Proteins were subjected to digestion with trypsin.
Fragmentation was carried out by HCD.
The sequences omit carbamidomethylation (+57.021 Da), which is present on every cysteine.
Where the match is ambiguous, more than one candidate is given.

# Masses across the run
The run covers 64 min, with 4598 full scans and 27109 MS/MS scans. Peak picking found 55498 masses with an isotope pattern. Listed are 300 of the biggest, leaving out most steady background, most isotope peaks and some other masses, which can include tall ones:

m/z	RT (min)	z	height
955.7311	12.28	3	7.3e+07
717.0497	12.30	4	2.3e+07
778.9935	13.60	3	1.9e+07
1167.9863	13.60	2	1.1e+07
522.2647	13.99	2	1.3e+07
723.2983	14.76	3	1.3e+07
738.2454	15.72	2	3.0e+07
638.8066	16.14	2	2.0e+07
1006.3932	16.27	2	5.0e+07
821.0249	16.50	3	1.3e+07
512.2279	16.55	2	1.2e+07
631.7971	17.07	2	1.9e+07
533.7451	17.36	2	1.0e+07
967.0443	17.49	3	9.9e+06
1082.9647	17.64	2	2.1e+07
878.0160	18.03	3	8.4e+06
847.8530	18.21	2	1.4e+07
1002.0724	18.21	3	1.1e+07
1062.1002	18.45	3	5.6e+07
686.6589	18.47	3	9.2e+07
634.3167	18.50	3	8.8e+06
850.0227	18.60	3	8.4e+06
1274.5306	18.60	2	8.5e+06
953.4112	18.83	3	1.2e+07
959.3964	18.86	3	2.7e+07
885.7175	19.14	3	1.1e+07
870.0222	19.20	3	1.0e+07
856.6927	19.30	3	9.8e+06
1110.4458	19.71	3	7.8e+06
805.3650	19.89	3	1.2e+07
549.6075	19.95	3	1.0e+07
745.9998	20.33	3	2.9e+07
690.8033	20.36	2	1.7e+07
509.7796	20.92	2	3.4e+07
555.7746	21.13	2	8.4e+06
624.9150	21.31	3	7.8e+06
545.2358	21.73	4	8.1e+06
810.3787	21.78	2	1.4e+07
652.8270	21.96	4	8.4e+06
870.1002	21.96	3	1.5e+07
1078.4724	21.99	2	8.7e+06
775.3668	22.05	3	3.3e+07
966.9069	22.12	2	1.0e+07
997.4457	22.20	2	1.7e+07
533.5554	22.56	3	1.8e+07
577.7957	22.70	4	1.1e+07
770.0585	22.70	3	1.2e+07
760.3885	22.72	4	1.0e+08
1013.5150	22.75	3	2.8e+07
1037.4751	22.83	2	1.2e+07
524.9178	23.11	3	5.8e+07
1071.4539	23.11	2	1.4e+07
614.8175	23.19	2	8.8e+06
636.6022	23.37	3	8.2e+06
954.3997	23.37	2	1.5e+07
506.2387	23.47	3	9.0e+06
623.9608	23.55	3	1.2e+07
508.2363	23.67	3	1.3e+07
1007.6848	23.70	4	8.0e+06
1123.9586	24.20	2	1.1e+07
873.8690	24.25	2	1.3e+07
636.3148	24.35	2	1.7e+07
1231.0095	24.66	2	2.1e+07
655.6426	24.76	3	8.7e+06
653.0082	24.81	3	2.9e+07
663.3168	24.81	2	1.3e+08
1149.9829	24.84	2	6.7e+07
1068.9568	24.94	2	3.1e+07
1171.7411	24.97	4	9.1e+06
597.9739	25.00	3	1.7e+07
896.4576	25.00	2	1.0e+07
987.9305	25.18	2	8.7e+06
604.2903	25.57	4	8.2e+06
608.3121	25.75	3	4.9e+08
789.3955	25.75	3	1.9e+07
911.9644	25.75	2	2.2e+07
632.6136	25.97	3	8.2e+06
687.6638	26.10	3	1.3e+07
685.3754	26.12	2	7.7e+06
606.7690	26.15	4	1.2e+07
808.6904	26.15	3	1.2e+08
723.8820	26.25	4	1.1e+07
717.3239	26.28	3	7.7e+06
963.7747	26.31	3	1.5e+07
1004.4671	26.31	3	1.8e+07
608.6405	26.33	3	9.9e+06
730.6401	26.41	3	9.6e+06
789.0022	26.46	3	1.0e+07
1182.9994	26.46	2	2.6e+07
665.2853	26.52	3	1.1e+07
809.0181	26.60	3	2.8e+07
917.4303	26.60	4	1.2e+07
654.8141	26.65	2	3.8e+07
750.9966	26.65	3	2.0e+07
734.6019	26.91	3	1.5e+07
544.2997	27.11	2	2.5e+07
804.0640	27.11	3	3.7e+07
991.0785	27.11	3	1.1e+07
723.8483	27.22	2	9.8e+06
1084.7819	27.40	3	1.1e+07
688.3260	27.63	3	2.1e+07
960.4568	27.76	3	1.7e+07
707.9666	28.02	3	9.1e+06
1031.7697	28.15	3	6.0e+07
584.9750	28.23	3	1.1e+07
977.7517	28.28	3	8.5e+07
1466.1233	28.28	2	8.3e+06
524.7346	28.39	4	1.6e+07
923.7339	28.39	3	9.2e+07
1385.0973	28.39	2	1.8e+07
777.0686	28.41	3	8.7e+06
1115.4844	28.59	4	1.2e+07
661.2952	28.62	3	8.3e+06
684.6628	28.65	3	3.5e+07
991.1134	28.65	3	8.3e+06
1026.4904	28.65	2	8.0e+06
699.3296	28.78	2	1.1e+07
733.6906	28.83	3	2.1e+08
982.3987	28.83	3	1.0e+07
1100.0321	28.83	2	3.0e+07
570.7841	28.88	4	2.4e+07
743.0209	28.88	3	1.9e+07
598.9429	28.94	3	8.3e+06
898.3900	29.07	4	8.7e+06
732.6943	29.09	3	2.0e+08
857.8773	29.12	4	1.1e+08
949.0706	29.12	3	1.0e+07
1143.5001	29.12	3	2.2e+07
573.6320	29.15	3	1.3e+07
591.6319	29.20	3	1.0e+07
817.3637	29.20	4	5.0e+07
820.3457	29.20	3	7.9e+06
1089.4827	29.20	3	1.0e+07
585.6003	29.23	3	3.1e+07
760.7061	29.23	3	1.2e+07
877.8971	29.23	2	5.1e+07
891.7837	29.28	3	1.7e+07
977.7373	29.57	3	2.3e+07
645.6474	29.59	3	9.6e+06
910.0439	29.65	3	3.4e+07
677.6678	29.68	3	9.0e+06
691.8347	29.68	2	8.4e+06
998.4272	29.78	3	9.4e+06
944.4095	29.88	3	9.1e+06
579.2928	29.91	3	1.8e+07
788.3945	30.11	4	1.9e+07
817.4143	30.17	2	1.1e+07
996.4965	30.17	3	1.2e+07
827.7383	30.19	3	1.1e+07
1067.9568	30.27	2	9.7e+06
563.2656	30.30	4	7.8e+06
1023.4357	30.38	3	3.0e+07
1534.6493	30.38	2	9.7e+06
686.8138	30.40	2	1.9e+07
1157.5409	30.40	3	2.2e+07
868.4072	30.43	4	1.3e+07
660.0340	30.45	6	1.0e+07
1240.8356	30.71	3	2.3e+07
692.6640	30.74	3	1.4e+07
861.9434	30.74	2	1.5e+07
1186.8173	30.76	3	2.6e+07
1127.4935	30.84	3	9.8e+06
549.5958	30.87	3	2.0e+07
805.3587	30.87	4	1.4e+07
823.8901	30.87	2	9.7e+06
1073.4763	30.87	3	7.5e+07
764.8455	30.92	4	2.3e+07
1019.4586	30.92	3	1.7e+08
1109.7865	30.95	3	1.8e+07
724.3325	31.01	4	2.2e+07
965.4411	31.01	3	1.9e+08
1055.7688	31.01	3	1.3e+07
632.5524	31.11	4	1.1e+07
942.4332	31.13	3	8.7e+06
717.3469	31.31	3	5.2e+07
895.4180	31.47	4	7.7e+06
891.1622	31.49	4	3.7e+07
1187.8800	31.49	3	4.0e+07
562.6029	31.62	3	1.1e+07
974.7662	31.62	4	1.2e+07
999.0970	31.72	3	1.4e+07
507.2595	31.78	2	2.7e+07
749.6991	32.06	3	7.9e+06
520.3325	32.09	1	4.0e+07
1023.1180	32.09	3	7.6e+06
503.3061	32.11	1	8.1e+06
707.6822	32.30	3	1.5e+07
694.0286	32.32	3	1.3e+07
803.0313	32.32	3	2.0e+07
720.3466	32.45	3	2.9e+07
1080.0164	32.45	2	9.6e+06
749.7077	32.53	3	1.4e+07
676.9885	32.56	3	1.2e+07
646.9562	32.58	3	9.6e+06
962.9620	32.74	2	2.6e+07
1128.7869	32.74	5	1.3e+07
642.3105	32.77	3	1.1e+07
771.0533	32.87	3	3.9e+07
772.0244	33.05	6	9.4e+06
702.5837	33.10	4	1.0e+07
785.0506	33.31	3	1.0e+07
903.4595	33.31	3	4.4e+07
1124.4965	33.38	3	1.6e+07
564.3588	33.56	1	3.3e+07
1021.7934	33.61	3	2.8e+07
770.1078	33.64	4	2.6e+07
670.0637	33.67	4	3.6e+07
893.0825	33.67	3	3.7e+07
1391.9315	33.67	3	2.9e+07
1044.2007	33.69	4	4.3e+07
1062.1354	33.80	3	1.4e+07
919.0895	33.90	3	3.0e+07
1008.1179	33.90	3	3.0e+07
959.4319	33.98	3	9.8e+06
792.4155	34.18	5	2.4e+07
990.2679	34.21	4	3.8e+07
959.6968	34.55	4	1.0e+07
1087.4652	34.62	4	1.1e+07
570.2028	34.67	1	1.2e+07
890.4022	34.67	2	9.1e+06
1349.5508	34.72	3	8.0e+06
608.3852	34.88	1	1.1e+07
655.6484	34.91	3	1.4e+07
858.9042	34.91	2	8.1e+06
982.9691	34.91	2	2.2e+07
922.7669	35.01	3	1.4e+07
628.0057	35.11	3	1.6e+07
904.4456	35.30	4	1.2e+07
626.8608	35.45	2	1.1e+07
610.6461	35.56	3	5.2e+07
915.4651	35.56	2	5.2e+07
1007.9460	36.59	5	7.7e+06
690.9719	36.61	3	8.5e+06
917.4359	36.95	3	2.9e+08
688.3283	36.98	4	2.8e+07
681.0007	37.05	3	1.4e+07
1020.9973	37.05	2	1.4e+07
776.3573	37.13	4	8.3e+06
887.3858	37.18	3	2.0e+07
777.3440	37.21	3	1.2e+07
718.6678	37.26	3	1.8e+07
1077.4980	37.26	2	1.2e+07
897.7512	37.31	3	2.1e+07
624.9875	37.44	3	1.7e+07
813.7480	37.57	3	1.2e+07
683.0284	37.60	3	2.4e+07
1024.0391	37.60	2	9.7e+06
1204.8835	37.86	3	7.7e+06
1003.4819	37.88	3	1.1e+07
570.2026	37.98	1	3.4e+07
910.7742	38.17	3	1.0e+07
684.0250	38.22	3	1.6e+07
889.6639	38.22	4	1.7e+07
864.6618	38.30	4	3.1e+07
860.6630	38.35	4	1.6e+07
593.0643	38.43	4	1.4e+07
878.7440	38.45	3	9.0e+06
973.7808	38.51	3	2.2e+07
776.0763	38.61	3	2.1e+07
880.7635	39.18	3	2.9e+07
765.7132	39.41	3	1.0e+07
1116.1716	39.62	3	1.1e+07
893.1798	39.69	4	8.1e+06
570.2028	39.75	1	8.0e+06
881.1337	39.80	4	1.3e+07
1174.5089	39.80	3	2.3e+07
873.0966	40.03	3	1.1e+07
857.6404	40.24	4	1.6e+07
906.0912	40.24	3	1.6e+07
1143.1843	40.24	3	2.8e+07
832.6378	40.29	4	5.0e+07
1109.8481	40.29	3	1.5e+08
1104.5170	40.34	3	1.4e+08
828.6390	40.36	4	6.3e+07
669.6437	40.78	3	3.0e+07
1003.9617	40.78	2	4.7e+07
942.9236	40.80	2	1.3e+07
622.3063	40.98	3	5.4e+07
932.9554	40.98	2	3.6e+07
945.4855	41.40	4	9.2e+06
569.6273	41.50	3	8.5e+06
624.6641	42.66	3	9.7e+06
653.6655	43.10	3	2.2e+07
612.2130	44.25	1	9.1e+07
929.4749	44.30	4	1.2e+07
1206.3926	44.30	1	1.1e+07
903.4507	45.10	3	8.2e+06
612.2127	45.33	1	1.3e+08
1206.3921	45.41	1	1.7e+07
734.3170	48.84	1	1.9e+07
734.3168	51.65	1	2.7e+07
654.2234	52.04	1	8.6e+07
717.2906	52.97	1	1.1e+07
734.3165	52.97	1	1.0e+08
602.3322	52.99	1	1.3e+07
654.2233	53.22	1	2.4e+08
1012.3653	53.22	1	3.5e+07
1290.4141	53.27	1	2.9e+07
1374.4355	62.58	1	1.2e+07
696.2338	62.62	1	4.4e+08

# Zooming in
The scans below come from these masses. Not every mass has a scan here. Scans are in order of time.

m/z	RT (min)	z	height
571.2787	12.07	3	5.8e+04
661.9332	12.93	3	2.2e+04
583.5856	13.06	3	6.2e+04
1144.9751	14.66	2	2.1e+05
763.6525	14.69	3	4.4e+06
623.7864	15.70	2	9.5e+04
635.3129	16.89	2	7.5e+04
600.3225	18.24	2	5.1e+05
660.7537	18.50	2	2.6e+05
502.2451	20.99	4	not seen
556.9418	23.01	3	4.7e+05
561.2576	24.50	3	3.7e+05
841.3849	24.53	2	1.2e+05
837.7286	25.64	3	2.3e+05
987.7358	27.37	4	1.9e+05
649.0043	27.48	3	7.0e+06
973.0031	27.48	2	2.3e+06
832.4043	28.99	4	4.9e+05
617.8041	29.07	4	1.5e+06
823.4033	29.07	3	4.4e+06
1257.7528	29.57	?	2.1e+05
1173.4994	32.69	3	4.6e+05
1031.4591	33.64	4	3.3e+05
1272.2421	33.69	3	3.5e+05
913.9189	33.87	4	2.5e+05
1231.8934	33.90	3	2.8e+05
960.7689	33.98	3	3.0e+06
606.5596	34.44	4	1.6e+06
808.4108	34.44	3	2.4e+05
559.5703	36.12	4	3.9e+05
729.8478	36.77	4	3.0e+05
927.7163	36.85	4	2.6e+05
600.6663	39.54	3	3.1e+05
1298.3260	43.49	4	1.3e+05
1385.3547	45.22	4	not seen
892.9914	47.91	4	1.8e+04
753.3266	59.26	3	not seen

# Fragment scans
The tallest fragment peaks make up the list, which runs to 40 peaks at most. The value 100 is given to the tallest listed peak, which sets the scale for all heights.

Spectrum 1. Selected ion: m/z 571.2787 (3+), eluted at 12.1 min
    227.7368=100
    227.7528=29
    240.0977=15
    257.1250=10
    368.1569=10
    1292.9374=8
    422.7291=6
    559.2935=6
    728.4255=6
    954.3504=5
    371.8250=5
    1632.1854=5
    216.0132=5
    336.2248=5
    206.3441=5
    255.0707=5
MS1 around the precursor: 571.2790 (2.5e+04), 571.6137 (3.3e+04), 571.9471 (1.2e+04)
Ion assignments: 559.29: y4 | 257.13: b2 | 240.10: b2-NH3 | 368.16: b3-NH3
Match: QQQQQQQQQQQQR
ID confidence: 60%
Not ruled out: something else (40%)

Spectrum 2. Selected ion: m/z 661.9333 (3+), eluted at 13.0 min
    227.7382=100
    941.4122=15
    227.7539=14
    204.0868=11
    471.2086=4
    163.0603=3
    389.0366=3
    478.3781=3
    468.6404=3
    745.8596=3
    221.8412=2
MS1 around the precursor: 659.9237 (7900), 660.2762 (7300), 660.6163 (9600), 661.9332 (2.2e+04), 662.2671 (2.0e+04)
Ion assignments: 941.41: b9
Match: MTSFSTSAQCSTSDSACR
ID confidence: 60%
Not ruled out: something else (40%)

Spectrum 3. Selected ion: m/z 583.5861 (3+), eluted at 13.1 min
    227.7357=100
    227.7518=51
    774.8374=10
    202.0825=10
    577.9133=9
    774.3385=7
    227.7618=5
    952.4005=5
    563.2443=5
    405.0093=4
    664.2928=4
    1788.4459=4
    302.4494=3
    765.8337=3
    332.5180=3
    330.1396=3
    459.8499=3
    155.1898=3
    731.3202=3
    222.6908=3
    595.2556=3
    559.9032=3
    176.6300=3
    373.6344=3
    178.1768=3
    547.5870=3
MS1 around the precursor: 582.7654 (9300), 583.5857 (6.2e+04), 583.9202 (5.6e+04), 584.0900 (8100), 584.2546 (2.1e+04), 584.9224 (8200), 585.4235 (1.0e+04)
Ion assignments: 563.24: y5 | 664.29: y6 | 952.40: y9 | 774.34: y15(2+) | 202.08: b2 | 330.14: y3-NH3 | 765.83: y15-NH3(2+) | 577.91: parent-NH3(3+) | 774.84: y15(2+) 13C
Match: SNSGVSHQNSSTSEGDR
ID confidence: 90%
Not ruled out: none found

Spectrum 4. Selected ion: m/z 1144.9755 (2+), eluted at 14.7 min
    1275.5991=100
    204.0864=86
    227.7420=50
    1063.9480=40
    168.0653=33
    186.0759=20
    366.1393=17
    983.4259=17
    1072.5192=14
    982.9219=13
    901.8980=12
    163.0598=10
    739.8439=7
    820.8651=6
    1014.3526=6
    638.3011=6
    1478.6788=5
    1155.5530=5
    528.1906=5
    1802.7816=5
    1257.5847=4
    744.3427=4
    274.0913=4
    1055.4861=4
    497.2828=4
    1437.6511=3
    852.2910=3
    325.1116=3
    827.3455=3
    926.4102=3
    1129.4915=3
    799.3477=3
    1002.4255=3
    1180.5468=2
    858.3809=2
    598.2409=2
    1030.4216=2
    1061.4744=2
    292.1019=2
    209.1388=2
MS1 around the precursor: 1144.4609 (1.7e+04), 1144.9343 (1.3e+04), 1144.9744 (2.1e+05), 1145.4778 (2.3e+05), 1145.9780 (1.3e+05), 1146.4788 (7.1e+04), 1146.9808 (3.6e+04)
Ion assignments: 497.28: y5 | 744.34: y7 | 858.38: y8 | 827.35: b8 | 926.41: b9 | 799.35: a8 | 168.07: ox HexNAc-2H2O | 186.08: ox HexNAc-H2O | 204.09: ox HexNAc | 366.14: ox HexHexNAc | 528.19: ox Hex2HexNAc | 638.30: Y1(2+) | 739.84: Y2(2+) | 820.87: Y3(2+) | 901.90: Y4(2+) | 982.92: Y5(2+) | 1072.52: Y0 | 1275.60: Y1 | 1478.68: Y2 | 1802.78: Y4 | 983.43: Y5(2+) 13C
Match: TLNCSGGHVK, glycosylated (about 1216 Da of glycan, composition uncertain)
ID confidence: 90%
Not ruled out: none found

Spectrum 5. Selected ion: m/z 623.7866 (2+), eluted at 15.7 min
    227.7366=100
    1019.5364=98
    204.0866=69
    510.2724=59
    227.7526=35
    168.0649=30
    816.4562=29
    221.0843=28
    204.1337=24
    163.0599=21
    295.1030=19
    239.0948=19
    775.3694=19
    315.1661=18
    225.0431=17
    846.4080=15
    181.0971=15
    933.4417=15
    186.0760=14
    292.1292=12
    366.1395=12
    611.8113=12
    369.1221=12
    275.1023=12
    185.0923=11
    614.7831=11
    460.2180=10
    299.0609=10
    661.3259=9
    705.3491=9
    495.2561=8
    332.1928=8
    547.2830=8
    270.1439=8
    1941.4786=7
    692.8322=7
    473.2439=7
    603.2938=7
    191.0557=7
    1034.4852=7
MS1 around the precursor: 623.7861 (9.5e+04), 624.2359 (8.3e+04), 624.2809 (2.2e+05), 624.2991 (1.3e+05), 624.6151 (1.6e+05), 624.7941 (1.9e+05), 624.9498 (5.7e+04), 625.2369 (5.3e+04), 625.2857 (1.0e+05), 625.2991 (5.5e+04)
Ion assignments: 473.24: y5 | 661.33: y7 | 775.37: y8 | 846.41: y9 | 933.44: y10 | 1034.49: y11 | 185.09: a2 | 614.78: parent-H2O(2+)
Match: DPTSANSTGPSGR
ID confidence: 90%
Not ruled out: none found

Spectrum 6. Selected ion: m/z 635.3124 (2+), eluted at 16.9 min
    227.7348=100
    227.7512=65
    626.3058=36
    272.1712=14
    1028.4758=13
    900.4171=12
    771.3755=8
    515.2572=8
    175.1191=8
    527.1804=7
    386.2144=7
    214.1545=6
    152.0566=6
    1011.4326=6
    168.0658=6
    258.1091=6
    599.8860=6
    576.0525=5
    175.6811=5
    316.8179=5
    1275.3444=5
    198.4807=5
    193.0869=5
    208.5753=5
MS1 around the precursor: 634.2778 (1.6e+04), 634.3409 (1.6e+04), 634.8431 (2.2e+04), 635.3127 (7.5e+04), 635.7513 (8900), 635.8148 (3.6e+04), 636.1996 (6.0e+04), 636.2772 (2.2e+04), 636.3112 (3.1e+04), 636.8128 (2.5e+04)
Ion assignments: 175.12: y1 | 272.17: y2 | 386.21: y3 | 515.26: y4 | 771.38: y6 | 900.42: y7 | 1028.48: y8 | 214.15: a2 | 626.31: parent-H2O(2+)
Match: QLQEQQENPR
ID confidence: 99%
Not ruled out: none found

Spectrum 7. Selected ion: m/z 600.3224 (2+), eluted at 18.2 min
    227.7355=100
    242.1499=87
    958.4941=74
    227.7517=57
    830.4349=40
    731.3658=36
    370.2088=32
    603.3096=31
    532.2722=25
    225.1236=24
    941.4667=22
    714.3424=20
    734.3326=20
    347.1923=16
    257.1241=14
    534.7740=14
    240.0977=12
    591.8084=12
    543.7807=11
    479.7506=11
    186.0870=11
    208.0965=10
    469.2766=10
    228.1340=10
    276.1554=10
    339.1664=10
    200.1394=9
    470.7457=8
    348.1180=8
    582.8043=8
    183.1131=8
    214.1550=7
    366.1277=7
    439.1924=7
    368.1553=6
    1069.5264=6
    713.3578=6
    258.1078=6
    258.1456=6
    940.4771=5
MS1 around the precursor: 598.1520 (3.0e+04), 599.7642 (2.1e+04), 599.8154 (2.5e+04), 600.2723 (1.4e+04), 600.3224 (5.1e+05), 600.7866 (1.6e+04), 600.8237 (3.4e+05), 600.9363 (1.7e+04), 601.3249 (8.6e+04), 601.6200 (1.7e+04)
Ion assignments: 276.16: y2 | 347.19: y3 | 532.27: y5 | 603.31: y6 | 731.37: y7 | 830.43: y8 | 958.49: y9 | 479.75: y9(2+) | 543.78: y10(2+) | 242.15: b2 | 370.21: b3 | 469.28: b4 | 258.15: y2-H2O | 713.36: y7-H2O | 714.34: y7-NH3 | 940.48: y9-H2O | 941.47: y9-NH3 | 470.75: y9-H2O(2+) | 1069.53: y10-NH3 | 534.77: y10-H2O(2+) | 225.12: b2-NH3 | 214.16: a2 | 591.81: parent-NH3(2+) | 186.09: internal-GQ | 200.14: internal-QV-CO | 228.13: internal-QV | 257.12: internal-QQ
Match: LQQVQAGQAEK
ID confidence: 99%
Not ruled out: none found

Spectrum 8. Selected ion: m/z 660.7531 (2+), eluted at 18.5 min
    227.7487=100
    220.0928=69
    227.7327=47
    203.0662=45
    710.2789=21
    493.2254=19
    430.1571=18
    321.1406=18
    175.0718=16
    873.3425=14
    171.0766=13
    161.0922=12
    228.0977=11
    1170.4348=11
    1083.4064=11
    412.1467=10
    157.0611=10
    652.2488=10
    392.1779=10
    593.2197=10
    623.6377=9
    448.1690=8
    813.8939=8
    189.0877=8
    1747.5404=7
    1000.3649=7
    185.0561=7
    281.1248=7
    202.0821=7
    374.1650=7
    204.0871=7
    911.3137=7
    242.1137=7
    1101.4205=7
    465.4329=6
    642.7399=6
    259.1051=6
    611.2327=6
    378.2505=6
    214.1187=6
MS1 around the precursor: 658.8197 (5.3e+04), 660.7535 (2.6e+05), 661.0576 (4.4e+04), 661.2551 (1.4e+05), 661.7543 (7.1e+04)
Ion assignments: 220.09: y2 | 321.14: y3 | 392.18: y4 | 493.23: y5 | 710.28: y7 | 873.34: y8 | 203.07: b2 | 448.17: b5 | 611.23: b6 | 1000.36: b10 | 1101.42: b11 | 202.08: y2-H2O | 374.17: y4-H2O | 185.06: b2-H2O | 430.16: b5-H2O | 593.22: b6-H2O | 911.31: b9-H2O | 1083.41: b11-H2O | 1170.43: b12-H2O | 175.07: a2 | 161.09: internal-TS-CO | 171.08: internal-TS-H2O | 189.09: internal-TS
Match: SDSGTYGCTATSN
ID confidence: 99%
Not ruled out: none found

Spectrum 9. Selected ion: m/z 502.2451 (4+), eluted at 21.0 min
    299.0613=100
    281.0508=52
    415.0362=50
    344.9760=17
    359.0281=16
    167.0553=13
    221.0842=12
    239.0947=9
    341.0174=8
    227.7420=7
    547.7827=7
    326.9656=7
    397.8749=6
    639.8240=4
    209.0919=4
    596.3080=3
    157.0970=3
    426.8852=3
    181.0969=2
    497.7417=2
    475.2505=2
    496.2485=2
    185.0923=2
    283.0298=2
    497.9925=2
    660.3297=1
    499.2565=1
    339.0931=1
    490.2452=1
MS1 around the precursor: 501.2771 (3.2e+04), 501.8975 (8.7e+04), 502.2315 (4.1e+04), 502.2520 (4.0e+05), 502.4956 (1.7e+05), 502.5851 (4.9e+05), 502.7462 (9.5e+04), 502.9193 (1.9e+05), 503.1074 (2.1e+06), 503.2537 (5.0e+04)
Ion assignments: 497.74: parent-H2O(4+) | 497.99: parent-NH3(4+)
Match: QWQEHVQQEEQQRPR
ID confidence: 60%
Not ruled out: something else (40%)

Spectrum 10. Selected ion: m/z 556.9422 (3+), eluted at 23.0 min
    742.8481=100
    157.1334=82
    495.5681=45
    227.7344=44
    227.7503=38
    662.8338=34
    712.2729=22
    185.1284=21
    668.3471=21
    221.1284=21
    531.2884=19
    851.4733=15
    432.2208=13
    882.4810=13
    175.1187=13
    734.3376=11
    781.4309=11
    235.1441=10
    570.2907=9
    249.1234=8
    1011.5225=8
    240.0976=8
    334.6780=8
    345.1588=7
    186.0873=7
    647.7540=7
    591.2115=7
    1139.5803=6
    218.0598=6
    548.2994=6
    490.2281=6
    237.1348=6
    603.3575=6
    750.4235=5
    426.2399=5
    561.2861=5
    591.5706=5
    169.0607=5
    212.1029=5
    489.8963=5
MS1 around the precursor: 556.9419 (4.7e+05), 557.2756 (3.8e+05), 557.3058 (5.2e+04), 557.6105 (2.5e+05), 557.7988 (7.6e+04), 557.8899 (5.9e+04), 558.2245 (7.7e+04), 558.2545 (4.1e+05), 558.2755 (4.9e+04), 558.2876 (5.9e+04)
Ion assignments: 175.12: y1 | 432.22: y3 | 531.29: y4 | 668.35: y5 | 334.68: y5(2+) | 781.43: y6 | 882.48: y7 | 1011.52: y8 | 1139.58: y9 | 570.29: y9(2+) | 662.83: y11(2+) | 742.85: y12(2+) | 495.57: y12(3+) | 185.13: b2 | 345.16: b3 | 561.29: y9-H2O(2+) | 734.34: y12-NH3(2+) | 157.13: a2 | 186.09: internal-GQ | 218.06: internal-CG | 237.13: internal-HV
Match: AICGQQETLHVQER
ID confidence: 99%
Not ruled out: none found

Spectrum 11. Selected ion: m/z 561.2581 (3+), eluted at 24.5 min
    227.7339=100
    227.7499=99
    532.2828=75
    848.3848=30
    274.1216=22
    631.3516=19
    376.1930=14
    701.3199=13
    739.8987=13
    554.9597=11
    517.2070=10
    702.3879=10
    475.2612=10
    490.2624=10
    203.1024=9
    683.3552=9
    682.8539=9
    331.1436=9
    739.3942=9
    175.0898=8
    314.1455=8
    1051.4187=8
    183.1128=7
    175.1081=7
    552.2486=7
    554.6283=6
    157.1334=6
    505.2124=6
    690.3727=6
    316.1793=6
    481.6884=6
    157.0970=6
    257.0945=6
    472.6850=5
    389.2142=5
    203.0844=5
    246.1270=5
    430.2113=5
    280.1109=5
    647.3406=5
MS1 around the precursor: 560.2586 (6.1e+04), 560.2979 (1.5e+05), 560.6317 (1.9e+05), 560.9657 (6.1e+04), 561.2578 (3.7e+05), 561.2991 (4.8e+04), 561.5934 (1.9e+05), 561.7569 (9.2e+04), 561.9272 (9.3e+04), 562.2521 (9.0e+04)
Ion assignments: 376.19: y3 | 475.26: y4 | 532.28: y5 | 631.35: y6 | 316.18: y6(2+) | 702.39: y7 | 203.08: b2 | 331.14: b3 | 430.21: b4 | 1051.42: b10 | 175.09: a2
Match: AMQVESCSSAVGVSNR
ID confidence: 99%
Not ruled out: none found

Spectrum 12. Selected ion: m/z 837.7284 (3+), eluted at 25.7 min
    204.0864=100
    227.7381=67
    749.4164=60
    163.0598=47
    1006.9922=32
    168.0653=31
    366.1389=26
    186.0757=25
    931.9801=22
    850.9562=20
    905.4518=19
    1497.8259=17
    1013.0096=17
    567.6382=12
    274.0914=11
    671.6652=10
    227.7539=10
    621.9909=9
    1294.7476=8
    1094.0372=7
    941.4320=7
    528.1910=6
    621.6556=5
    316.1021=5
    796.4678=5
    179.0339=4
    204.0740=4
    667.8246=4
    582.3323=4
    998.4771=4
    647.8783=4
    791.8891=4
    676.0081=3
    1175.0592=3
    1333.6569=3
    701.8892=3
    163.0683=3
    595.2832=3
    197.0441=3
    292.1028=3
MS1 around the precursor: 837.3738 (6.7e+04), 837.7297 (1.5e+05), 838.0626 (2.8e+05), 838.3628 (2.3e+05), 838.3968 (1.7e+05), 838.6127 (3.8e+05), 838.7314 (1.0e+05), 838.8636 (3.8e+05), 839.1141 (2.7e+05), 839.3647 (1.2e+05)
Ion assignments: none
Match: none found

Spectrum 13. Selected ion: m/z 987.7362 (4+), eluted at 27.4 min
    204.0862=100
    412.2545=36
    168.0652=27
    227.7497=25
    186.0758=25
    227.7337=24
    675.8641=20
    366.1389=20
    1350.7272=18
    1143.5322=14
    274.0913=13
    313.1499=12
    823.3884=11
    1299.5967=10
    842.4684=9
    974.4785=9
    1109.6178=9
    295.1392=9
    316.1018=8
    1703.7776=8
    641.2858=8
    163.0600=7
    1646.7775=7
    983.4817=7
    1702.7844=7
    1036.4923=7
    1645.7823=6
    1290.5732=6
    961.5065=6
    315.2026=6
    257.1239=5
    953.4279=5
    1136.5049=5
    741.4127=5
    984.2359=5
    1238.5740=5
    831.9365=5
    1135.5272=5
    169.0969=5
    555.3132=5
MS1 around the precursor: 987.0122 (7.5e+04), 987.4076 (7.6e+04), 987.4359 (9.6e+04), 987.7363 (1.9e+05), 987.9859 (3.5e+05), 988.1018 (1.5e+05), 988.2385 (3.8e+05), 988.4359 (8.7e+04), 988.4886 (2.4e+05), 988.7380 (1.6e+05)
Ion assignments: 315.20: y3 | 412.25: y4 | 741.41: y7 | 842.47: y8 | 1109.62: y11 | 555.31: y11(2+) | 1350.73: y14 | 675.86: y14(2+) | 831.94: y17(2+) | 1645.78: b13 | 823.39: b13(2+) | 1143.53: b20(2+) | 1299.60: b23(2+) | 983.48: parent-NH3(4+) | 295.14: internal-PSQ-H2O | 313.15: internal-PSQ | 1646.78: b13 13C
Match: QVQHQQQQQQQQQPGQGTAEPSQPSGPAVTSLEPPAK
ID confidence: 60%
Not ruled out: something else (40%)

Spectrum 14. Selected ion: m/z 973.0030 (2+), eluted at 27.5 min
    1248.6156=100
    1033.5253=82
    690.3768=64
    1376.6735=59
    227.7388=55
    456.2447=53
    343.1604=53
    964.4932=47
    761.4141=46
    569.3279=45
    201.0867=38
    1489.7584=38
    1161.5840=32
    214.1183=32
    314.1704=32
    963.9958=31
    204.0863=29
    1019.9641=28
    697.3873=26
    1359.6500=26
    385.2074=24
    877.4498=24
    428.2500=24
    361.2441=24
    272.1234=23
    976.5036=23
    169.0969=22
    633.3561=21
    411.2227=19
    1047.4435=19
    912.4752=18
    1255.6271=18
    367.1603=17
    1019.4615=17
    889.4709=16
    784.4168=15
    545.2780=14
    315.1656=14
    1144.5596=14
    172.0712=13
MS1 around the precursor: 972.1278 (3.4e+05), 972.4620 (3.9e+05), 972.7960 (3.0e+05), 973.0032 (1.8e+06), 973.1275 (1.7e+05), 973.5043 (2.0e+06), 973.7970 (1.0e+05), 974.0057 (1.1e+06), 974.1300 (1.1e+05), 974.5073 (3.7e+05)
Ion assignments: 361.24: y3 | 633.36: y6 | 690.38: y7 | 761.41: y8 | 889.47: y9 | 976.50: y10 | 1033.53: y11 | 1161.58: y12 | 1248.62: y13 | 1376.67: y14 | 1489.76: y15 | 214.12: b3 | 343.16: b4 | 456.24: b5 | 569.33: b6 | 697.39: b7 | 784.42: b8 | 912.48: b9 | 1255.63: b13 | 1144.56: y12-NH3 | 1359.65: y14-NH3 | 315.17: a4 | 428.25: a5 | 964.00: parent-H2O(2+) | 964.49: parent-NH3(2+) | 201.09: internal-AE | 272.12: internal-AAE | 314.17: internal-AEL | 385.21: internal-AAEL
Match: AAAELLQSQGSQAGGSQTLK
ID confidence: 99%
Not ruled out: none found

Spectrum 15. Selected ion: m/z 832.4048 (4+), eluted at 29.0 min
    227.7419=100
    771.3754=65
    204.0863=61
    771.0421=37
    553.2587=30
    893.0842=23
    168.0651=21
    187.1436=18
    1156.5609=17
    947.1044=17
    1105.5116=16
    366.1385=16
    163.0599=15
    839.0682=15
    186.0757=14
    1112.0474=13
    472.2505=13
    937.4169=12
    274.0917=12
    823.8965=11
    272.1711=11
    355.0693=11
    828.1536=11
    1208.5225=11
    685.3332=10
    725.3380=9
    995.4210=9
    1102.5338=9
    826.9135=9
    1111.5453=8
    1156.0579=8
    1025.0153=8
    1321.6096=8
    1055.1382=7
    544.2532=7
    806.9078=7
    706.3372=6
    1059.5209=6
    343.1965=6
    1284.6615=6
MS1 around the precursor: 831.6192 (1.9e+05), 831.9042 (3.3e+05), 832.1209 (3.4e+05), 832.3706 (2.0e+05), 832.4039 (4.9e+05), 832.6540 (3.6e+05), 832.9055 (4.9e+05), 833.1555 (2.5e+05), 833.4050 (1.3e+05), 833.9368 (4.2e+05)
Ion assignments: 706.34: y6 | 937.42: y9 | 1105.51: y11 | 553.26: y11(2+) | 1111.55: b22(2+) | 544.25: y11-H2O(2+) | 1059.52: b21-NH3(2+) | 1102.53: b22-H2O(2+) | 1112.05: b22(2+) 13C
Match: RLAEAPSCSVSISHVGPIADSSPAGSSSQSQEK
ID confidence: 60%
Not ruled out: something else (40%)

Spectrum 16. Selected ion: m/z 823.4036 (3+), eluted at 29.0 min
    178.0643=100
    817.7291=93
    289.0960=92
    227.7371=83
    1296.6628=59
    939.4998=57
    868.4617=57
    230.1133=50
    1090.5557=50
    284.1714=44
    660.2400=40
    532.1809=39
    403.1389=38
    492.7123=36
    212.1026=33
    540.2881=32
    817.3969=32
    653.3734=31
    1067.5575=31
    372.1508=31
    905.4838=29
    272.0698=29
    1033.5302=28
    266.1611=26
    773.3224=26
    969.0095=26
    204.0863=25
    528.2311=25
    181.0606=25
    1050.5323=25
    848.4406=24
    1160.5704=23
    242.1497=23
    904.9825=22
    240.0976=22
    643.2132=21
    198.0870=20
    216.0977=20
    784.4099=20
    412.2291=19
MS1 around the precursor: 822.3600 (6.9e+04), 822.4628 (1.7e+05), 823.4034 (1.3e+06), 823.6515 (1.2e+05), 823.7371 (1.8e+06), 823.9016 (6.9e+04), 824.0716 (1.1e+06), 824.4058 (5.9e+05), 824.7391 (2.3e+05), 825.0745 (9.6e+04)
Ion assignments: 284.17: y2 | 412.23: y3 | 540.29: y4 | 653.37: y5 | 868.46: y7 | 939.50: y8 | 1067.56: y9 | 1296.66: y11 | 784.41: y14(2+) | 848.44: y15(2+) | 904.98: y16(2+) | 969.01: y17(2+) | 1033.53: y18(2+) | 1090.56: y19(2+) | 289.10: b2 | 403.14: b3 | 532.18: b4 | 660.24: b5 | 773.32: b6 | 266.16: y2-H2O | 1050.53: y9-NH3 | 272.07: b2-NH3 | 643.21: b5-NH3 | 817.40: parent-H2O(3+) | 817.73: parent-NH3(3+) | 198.09: internal-SQ-H2O | 212.10: internal-QT-H2O | 216.10: internal-SQ | 230.11: internal-QT | 242.15: internal-QL | 372.15: internal-QNE | 905.48: y16(2+) 13C
Match: CQNEQLQTAVTQQASQIQQHK
ID confidence: 99%
Not ruled out: none found

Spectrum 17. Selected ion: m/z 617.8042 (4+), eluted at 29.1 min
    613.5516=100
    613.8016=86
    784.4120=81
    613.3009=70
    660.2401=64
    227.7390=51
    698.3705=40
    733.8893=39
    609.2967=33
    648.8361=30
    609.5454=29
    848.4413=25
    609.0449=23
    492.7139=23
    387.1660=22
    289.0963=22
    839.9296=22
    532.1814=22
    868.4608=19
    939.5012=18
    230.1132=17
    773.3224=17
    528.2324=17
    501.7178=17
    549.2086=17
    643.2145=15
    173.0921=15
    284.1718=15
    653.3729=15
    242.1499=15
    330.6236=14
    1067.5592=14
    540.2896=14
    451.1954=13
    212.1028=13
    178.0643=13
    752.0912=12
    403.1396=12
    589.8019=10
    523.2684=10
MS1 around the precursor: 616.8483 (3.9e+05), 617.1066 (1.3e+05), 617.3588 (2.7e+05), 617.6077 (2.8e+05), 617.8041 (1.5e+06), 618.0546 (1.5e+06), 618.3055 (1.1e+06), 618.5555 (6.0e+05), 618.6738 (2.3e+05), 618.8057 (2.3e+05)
Same neutral mass as scan 16, in a different charge state and at about the same time. The peaks in common include that scan's y2, y4, y5, y7, y8, y9, y14(2+) and y15(2+).
Ion assignments: 284.17: y2 | 540.29: y4 | 653.37: y5 | 868.46: y7 | 939.50: y8 | 1067.56: y9 | 648.84: y11(2+) | 698.37: y12(2+) | 733.89: y13(2+) | 784.41: y14(2+) | 848.44: y15(2+) | 289.10: b2 | 403.14: b3 | 532.18: b4 | 660.24: b5 | 773.32: b6 | 589.80: y10-NH3(2+) | 839.93: y15-NH3(2+) | 643.21: b5-NH3 | 613.30: parent-H2O(4+) | 613.55: parent-NH3(4+) | 173.09: internal-TA | 212.10: internal-QT-H2O | 230.11: internal-QT | 242.15: internal-QL | 613.80: parent-NH3(4+) 13C
Match: CQNEQLQTAVTQQASQIQQHK
ID confidence: 99%
Not ruled out: none found

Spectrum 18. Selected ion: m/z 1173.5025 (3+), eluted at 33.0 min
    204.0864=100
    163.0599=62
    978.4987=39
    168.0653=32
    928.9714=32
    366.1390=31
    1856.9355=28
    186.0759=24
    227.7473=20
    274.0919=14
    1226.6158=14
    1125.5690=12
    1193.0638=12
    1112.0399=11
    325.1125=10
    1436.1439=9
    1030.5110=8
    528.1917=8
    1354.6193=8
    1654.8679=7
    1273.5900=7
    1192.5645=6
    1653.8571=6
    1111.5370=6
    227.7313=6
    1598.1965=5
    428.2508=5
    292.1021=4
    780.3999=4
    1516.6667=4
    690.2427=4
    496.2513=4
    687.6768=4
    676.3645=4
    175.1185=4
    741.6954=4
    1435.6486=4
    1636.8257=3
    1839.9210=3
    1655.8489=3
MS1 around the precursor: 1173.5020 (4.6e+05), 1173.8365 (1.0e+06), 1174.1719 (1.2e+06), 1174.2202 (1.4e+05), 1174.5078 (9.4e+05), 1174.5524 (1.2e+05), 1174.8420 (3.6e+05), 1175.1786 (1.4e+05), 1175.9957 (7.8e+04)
Ion assignments: 175.12: y1 | 496.25: y4 | 780.40: y7 | 978.50: y9 | 1125.57: y10 | 1226.62: y11 | 428.25: b4 | 676.36: b6 | 168.07: ox HexNAc-2H2O | 186.08: ox HexNAc-H2O | 204.09: ox HexNAc | 366.14: ox HexHexNAc | 528.19: ox Hex2HexNAc | 928.97: Y1(2+) | 1030.51: Y2(2+) | 1111.54: Y3(2+) | 1192.56: Y4(2+) | 1273.59: Y5(2+) | 1653.86: Y0 | 1856.94: Y1 | 1112.04: Y3(2+) 13C | 1193.06: Y4(2+) 13C | 1654.87: Y0 13C
Match: LTNVTFPTGQVSSFR with an N-glycan of about 1865 Da, composition not settled
ID confidence: 90%
Not ruled out: none found

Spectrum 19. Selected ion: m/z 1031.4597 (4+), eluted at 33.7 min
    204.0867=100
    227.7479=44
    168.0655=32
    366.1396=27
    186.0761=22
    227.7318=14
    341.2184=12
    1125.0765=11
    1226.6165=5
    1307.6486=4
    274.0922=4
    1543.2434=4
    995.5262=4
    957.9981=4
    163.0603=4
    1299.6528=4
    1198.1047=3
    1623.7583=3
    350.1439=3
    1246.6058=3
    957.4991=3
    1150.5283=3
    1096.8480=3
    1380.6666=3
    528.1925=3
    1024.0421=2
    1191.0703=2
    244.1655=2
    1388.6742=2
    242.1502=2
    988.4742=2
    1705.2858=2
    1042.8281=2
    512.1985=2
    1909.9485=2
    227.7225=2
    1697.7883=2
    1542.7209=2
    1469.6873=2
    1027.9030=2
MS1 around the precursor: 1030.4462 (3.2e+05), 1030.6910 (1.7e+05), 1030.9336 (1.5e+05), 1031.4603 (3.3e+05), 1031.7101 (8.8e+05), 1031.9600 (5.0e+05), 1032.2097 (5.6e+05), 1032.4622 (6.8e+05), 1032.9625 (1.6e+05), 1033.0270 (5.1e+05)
Ion assignments: none
Match: no peptide assigned

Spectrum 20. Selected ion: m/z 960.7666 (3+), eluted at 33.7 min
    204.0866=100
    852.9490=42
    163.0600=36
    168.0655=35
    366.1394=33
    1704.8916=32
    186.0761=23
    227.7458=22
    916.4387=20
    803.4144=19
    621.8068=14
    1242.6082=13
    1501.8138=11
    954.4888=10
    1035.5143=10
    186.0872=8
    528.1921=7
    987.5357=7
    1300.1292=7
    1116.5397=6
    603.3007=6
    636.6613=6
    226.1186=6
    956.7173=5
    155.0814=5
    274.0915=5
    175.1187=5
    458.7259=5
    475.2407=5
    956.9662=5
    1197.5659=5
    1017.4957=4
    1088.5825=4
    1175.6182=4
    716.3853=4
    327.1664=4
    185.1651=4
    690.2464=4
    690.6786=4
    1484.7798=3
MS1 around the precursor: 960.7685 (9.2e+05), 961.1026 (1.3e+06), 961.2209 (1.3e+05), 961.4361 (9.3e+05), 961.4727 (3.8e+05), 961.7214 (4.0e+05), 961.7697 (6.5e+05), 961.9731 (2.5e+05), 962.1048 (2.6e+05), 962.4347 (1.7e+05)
Ion assignments: 175.12: y1 | 475.24: y3 | 603.30: y4 | 716.39: y5 | 803.41: y6 | 987.54: y8 | 1088.58: y9 | 1175.62: y10 | 185.17: a2 | 168.07: ox HexNAc-2H2O | 186.08: ox HexNAc-H2O | 204.09: ox HexNAc | 366.14: ox HexHexNAc | 528.19: ox Hex2HexNAc | 636.66: Y2(3+) | 690.68: Y3(3+) | 852.95: Y1(2+) | 954.49: Y2(2+) | 1035.51: Y3(2+) | 1116.54: Y4(2+) | 1197.57: Y5(2+) | 1501.81: Y0 | 1704.89: Y1
Match: VLNSTAISLQWNR plus an N-glycan near 1378 Da; its composition is open
ID confidence: 90%
Not ruled out: none found

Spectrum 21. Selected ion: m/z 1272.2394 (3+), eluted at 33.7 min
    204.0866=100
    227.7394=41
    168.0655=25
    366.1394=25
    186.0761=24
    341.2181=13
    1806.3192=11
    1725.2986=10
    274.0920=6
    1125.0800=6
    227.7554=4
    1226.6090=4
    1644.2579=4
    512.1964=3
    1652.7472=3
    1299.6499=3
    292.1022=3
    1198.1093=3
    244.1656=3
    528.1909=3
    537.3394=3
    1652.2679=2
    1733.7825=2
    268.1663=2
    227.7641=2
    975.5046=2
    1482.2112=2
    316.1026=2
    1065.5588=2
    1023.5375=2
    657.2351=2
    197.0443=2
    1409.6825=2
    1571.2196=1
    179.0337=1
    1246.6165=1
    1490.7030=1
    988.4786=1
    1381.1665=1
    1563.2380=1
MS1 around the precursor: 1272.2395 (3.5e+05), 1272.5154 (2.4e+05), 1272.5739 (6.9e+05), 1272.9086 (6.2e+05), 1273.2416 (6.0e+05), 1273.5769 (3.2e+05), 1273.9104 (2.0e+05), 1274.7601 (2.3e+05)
Ion assignments: 244.17: y2 | 341.22: y3 | 537.34: y5 | 975.50: y8 | 1246.62: y11 | 268.17: b3-H2O | 168.07: ox HexNAc-2H2O | 186.08: ox HexNAc-H2O | 204.09: ox HexNAc | 366.14: ox HexHexNAc | 512.20: ox HexHexNAcFuc | 528.19: ox Hex2HexNAc | 1023.54: Y0(2+) | 1125.08: Y1(2+) | 1198.11: Y1+Fuc(2+) | 1226.61: Y2(2+) | 1299.65: Y2+Fuc(2+)
Match: VSVVNSTLAEAHWDPVPPK plus an N-glycan near 1769 Da; its composition is open
ID confidence: 90%
Not ruled out: none found

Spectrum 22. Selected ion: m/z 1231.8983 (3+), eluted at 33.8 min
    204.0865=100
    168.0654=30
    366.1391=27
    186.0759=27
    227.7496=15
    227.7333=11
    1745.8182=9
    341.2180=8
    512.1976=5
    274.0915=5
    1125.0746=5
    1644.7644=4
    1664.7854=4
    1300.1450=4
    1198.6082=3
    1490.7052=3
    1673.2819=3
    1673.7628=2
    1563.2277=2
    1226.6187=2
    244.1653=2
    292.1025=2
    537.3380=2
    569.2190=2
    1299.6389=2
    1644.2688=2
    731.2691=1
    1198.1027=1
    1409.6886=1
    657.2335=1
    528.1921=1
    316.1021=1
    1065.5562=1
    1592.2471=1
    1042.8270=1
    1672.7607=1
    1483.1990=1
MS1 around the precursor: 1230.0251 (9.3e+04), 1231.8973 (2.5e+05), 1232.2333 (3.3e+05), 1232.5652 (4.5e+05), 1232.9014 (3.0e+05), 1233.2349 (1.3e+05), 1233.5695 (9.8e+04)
Ion assignments: none
Match: no confident match

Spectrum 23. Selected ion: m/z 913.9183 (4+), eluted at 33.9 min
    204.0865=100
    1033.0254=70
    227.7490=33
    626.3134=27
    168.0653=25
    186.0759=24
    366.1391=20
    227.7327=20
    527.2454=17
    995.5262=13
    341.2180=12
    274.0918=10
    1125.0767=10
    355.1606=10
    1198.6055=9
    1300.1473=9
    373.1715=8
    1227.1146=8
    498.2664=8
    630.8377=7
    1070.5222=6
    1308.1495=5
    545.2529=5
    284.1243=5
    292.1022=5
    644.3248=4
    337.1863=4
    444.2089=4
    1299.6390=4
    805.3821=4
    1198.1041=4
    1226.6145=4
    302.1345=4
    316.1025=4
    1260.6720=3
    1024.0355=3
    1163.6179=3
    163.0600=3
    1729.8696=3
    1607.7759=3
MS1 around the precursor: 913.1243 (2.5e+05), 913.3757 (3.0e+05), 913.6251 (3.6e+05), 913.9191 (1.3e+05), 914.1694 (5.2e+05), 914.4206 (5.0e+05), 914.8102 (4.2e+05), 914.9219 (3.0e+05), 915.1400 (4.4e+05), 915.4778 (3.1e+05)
Ion assignments: none
Match: no reliable match

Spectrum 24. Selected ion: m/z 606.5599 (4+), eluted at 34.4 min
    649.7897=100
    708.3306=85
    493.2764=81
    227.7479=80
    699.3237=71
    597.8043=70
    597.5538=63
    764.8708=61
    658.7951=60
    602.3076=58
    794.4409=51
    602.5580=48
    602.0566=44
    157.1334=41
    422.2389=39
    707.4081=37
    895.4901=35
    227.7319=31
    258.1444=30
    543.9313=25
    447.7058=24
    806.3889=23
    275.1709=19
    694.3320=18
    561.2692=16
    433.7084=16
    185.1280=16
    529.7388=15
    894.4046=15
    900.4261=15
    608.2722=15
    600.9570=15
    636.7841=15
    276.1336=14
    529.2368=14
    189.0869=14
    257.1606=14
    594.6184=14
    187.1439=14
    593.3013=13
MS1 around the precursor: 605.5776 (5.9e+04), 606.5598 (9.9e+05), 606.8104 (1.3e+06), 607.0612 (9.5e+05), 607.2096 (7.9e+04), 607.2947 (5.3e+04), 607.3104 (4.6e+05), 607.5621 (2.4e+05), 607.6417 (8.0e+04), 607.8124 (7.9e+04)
Ion assignments: 275.17: y2 | 422.24: y3 | 493.28: y4 | 707.41: y6 | 794.44: y7 | 895.49: y8 | 185.13: b2 | 894.40: b7 | 447.71: b7(2+) | 529.24: b8(2+) | 608.27: b10(2+) | 658.80: b11(2+) | 708.33: b12(2+) | 764.87: b13(2+) | 543.93: b14(3+) | 257.16: y2-H2O | 258.14: y2-NH3 | 649.79: b11-H2O(2+) | 699.32: b12-H2O(2+) | 806.39: b14-H2O(2+) | 900.43: b16-H2O(2+) | 157.13: a2 | 602.06: parent-H2O(4+) | 602.31: parent-NH3(4+) | 189.09: internal-TS | 276.13: internal-FQ | 529.74: b8(2+) 13C | 602.56: parent-NH3(4+) 13C
Match: AIQHCFHYTGTVLTSTLAFQK
ID confidence: 99%
Not ruled out: none found

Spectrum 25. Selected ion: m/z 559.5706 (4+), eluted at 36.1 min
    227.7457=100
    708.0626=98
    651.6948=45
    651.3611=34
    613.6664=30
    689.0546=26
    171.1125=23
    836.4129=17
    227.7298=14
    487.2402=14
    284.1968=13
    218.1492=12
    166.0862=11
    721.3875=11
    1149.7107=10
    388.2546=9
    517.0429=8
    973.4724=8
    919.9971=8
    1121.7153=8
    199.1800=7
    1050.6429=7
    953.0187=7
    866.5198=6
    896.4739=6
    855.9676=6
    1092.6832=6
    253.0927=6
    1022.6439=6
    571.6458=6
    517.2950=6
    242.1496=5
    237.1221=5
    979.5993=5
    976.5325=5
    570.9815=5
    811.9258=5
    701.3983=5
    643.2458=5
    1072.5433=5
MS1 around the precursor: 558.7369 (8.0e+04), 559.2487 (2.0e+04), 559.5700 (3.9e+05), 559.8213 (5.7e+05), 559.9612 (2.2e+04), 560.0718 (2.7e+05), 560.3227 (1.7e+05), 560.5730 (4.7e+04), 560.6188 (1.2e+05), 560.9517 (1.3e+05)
Ion assignments: 218.15: y2 | 388.25: y4 | 517.30: y5 | 721.39: y7 | 836.41: y8 | 973.47: y9 | 487.24: y9(2+) | 1072.54: y10 | 855.97: y16(2+) | 570.98: y16(3+) | 920.00: y17(2+) | 613.67: y17(3+) | 976.53: y18(2+) | 651.36: y18(3+) | 689.05: y19(3+) | 517.04: y19(4+) | 708.06: y20(3+) | 171.11: b2 | 284.20: b3 | 953.02: b18(2+) | 242.15: internal-IQ | 253.09: internal-HD | 651.69: y18(3+) 13C
Match: IGLIQGNRVLVVHDGFEGLAK
ID confidence: 99%
Not ruled out: none found

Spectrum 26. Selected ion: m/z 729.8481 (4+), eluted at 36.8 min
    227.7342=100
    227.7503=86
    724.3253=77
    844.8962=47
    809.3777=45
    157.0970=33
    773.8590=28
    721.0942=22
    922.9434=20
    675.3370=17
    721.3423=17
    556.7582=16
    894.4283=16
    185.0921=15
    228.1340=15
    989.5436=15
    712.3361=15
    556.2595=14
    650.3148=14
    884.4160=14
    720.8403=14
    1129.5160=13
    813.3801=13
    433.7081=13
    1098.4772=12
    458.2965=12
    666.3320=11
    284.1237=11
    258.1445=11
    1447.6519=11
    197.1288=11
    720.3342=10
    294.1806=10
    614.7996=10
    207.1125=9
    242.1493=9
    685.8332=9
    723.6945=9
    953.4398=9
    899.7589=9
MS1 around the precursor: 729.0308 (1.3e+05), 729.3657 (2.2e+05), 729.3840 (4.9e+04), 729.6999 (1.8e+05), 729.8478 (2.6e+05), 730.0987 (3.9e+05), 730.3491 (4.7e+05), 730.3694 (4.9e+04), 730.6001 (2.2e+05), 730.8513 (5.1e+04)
Ion assignments: 458.30: y4 | 1447.65: y13 | 724.33: y13(2+) | 773.86: y14(2+) | 809.38: y15(2+) | 844.90: y16(2+) | 894.43: y17(2+) | 922.94: y18(2+) | 185.09: b2 | 712.34: b7 | 813.38: b8 | 884.42: b9 | 1129.52: b12 | 675.34: y13-H3PO4(2+) | 953.44: b10-H2O | 157.10: a2 | 197.13: internal-PV | 228.13: internal-GVA | 242.15: internal-VAA | 258.14: internal-TGV | 284.12: internal-PDA | 294.18: internal-PPV
Match: SPPVAMETASTGVAAVPDALDHSSS[Phospho]PTLK
ID confidence: 45%
Not ruled out: SPPVAMETASTGVAAVPDALDHS[Phospho]SSPTLK (30%); SPPVAMETASTGVAAVPDALDHSS[Phospho]SPTLK (15%); something else (10%)
Too few site-determining ions to place the modification firmly.

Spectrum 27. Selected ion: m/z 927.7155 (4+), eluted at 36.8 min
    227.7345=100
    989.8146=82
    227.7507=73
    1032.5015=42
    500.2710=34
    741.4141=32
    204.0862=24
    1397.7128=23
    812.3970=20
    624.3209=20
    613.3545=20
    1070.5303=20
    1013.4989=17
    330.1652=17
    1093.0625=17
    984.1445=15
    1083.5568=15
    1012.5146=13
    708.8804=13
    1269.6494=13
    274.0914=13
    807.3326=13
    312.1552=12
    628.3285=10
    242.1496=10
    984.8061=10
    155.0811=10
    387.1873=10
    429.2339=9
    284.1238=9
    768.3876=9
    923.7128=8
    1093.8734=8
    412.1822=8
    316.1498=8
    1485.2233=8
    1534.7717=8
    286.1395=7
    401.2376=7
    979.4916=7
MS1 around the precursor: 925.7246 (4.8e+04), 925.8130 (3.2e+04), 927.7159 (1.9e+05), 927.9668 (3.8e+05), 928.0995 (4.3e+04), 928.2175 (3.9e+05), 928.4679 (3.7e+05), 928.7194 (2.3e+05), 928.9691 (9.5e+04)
Ion assignments: 624.32: y5 | 812.40: y7 | 1012.51: y9 | 1083.56: y10 | 1269.65: y12 | 1397.71: y14 | 1534.77: y15 | 979.49: y18(2+) | 1093.06: y21(2+) | 989.81: y28(3+) | 1013.50: y29(3+) | 1032.50: y30(3+) | 1093.87: y32(3+) | 330.17: b3 | 429.23: b4 | 500.27: b5 | 613.35: b6 | 741.41: b8 | 312.16: b3-H2O | 401.24: a4 | 155.08: internal-PG | 242.15: internal-AIG | 284.12: internal-PGE | 286.14: internal-DVA | 316.15: internal-TDV | 387.19: internal-TDVA | 412.18: internal-PGEQ
Match: LTDVAIGAPGEQENQGAVYIFHGASVASISTPHSQR
ID confidence: 90%
Not ruled out: none found

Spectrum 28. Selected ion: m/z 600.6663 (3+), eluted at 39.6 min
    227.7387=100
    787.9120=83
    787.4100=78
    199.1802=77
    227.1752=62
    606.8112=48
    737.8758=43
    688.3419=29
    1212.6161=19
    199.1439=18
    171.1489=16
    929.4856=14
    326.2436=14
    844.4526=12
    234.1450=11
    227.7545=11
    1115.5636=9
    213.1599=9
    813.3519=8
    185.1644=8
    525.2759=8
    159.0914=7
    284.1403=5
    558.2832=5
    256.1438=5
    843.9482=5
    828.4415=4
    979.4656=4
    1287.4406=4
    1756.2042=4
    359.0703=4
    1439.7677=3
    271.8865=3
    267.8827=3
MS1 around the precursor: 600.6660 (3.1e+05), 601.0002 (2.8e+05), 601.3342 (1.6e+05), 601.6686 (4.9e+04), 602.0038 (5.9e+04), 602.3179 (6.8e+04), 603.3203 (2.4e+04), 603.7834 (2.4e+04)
Ion assignments: 234.15: y2 | 828.44: y6 | 929.49: y7 | 1115.56: y8 | 558.28: y8(2+) | 1212.62: y9 | 606.81: y9(2+) | 688.34: y10(2+) | 737.88: y11(2+) | 787.41: y12(2+) | 525.28: y12(3+) | 843.95: y13(2+) | 227.18: b2 | 326.24: b3 | 199.18: a2 | 171.15: internal-VV-CO | 185.16: internal-LV-CO | 199.14: internal-VV | 213.16: internal-LV | 256.14: internal-PW-CO | 284.14: internal-PW | 159.09: W immonium | 787.91: y12(2+) 13C
Match: LLVVYPWTQRYFSK
ID confidence: 99%
Not ruled out: none found

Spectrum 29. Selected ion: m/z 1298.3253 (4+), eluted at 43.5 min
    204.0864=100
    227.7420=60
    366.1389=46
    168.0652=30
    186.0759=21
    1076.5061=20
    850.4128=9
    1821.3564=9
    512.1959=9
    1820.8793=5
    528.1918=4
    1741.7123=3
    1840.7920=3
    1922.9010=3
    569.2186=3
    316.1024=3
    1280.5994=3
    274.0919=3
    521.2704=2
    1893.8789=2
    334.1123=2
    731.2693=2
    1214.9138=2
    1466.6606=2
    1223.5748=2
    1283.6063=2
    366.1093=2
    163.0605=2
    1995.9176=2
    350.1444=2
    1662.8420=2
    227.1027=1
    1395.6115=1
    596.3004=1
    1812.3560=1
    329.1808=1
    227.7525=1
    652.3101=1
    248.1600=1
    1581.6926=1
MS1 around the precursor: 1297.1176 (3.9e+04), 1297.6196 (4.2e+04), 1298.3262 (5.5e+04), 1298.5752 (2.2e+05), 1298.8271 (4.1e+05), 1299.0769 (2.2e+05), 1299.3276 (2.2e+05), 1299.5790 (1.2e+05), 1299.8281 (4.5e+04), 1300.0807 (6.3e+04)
Ion assignments: none
Match: unknown

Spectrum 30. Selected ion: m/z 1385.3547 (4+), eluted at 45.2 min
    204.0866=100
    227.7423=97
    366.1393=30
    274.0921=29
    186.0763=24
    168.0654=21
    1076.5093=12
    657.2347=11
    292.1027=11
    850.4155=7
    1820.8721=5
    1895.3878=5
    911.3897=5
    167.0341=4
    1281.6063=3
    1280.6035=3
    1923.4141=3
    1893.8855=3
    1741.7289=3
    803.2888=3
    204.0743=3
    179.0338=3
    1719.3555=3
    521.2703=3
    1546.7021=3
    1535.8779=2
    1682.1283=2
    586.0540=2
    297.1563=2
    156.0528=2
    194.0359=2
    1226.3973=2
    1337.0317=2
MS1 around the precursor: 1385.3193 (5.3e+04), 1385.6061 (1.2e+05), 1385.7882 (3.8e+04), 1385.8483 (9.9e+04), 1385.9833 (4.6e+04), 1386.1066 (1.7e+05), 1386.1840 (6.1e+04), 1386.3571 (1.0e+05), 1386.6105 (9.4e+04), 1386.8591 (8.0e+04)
Ion assignments: none
Match: no confident match

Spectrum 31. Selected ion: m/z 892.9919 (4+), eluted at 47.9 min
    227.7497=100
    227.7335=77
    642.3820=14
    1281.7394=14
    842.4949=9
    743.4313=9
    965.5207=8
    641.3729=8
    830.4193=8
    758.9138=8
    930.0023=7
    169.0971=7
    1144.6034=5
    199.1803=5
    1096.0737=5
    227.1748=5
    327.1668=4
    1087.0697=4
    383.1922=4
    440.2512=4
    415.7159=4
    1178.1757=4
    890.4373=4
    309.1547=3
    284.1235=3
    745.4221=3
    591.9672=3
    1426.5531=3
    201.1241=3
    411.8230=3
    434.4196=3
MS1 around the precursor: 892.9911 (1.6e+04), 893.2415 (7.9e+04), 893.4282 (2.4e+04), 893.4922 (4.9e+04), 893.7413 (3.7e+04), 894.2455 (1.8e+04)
Ion assignments: 642.38: y6 | 743.43: y7 | 842.49: y8 | 1281.74: y13 | 641.37: y13(2+) | 227.17: b2 | 758.91: b15(2+) | 930.00: b19(2+) | 965.52: b20(2+) | 1144.60: b24(2+) | 199.18: a2 | 284.12: internal-PAD | 327.17: internal-PAAS | 383.19: internal-PADV | 440.25: internal-PAASL
Match: LLLADENGHVGGINLLTAGAMAGVPAASLVTPADVIK
ID confidence: 60%
Not ruled out: something else (40%)

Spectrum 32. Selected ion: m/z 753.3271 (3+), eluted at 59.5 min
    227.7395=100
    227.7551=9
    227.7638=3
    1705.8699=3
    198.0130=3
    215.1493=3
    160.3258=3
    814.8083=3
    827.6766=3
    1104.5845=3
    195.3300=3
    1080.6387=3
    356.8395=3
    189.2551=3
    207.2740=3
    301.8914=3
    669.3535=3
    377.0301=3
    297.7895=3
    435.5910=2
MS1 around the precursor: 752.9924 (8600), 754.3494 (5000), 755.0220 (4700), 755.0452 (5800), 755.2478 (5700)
Ion assignments: 1104.58: y10
Match: ACGLTSDCCEALSLALSCNR
ID confidence: 30%
Not ruled out: something else (70%)

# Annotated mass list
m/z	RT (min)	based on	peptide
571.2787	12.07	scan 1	QQQQQQQQQQQQR (uncertain)
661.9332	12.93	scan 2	MTSFSTSAQCSTSDSACR (uncertain)
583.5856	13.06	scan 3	SNSGVSHQNSSTSEGDR
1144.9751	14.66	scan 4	TLNCSGGHVK, glycosylated (about 1216 Da of glycan, composition uncertain)
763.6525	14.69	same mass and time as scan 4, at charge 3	TLNCSGGHVK carrying about 1216 Da of N-glycan of unsettled composition
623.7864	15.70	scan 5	DPTSANSTGPSGR
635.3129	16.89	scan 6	QLQEQQENPR
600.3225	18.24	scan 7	LQQVQAGQAEK
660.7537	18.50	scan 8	SDSGTYGCTATSN
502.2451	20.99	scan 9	QWQEHVQQEEQQRPR (uncertain)
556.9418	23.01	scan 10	AICGQQETLHVQER
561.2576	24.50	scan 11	AMQVESCSSAVGVSNR
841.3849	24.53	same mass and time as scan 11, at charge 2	AMQVESCSSAVGVSNR
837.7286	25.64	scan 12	no label
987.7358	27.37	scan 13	QVQHQQQQQQQQQPGQGTAEPSQPSGPAVTSLEPPAK (uncertain)
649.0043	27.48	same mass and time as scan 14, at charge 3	AAAELLQSQGSQAGGSQTLK
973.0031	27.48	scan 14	AAAELLQSQGSQAGGSQTLK
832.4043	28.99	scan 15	RLAEAPSCSVSISHVGPIADSSPAGSSSQSQEK (uncertain)
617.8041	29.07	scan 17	CQNEQLQTAVTQQASQIQQHK
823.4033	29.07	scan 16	CQNEQLQTAVTQQASQIQQHK
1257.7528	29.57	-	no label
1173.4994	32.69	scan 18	LTNVTFPTGQVSSFR carrying about 1865 Da of N-glycan of unsettled composition
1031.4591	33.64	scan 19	no label
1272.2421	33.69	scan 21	VSVVNSTLAEAHWDPVPPK with an N-glycan of about 1769 Da, composition not settled
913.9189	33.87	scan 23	no label
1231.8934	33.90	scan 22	no label
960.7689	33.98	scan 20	VLNSTAISLQWNR with an N-glycan of about 1378 Da, composition not settled
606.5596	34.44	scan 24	AIQHCFHYTGTVLTSTLAFQK
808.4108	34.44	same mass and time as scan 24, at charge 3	AIQHCFHYTGTVLTSTLAFQK
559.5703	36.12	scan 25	IGLIQGNRVLVVHDGFEGLAK
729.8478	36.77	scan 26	SPPVAMETASTGVAAVPDALDHSSS[Phospho]PTLK (site uncertain)
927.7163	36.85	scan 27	LTDVAIGAPGEQENQGAVYIFHGASVASISTPHSQR
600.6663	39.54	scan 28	LLVVYPWTQRYFSK
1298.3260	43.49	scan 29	no label
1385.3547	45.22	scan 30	no label
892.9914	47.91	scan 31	LLLADENGHVGGINLLTAGAMAGVPAASLVTPADVIK (uncertain)
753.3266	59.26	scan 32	ACGLTSDCCEALSLALSCNR (only a guess)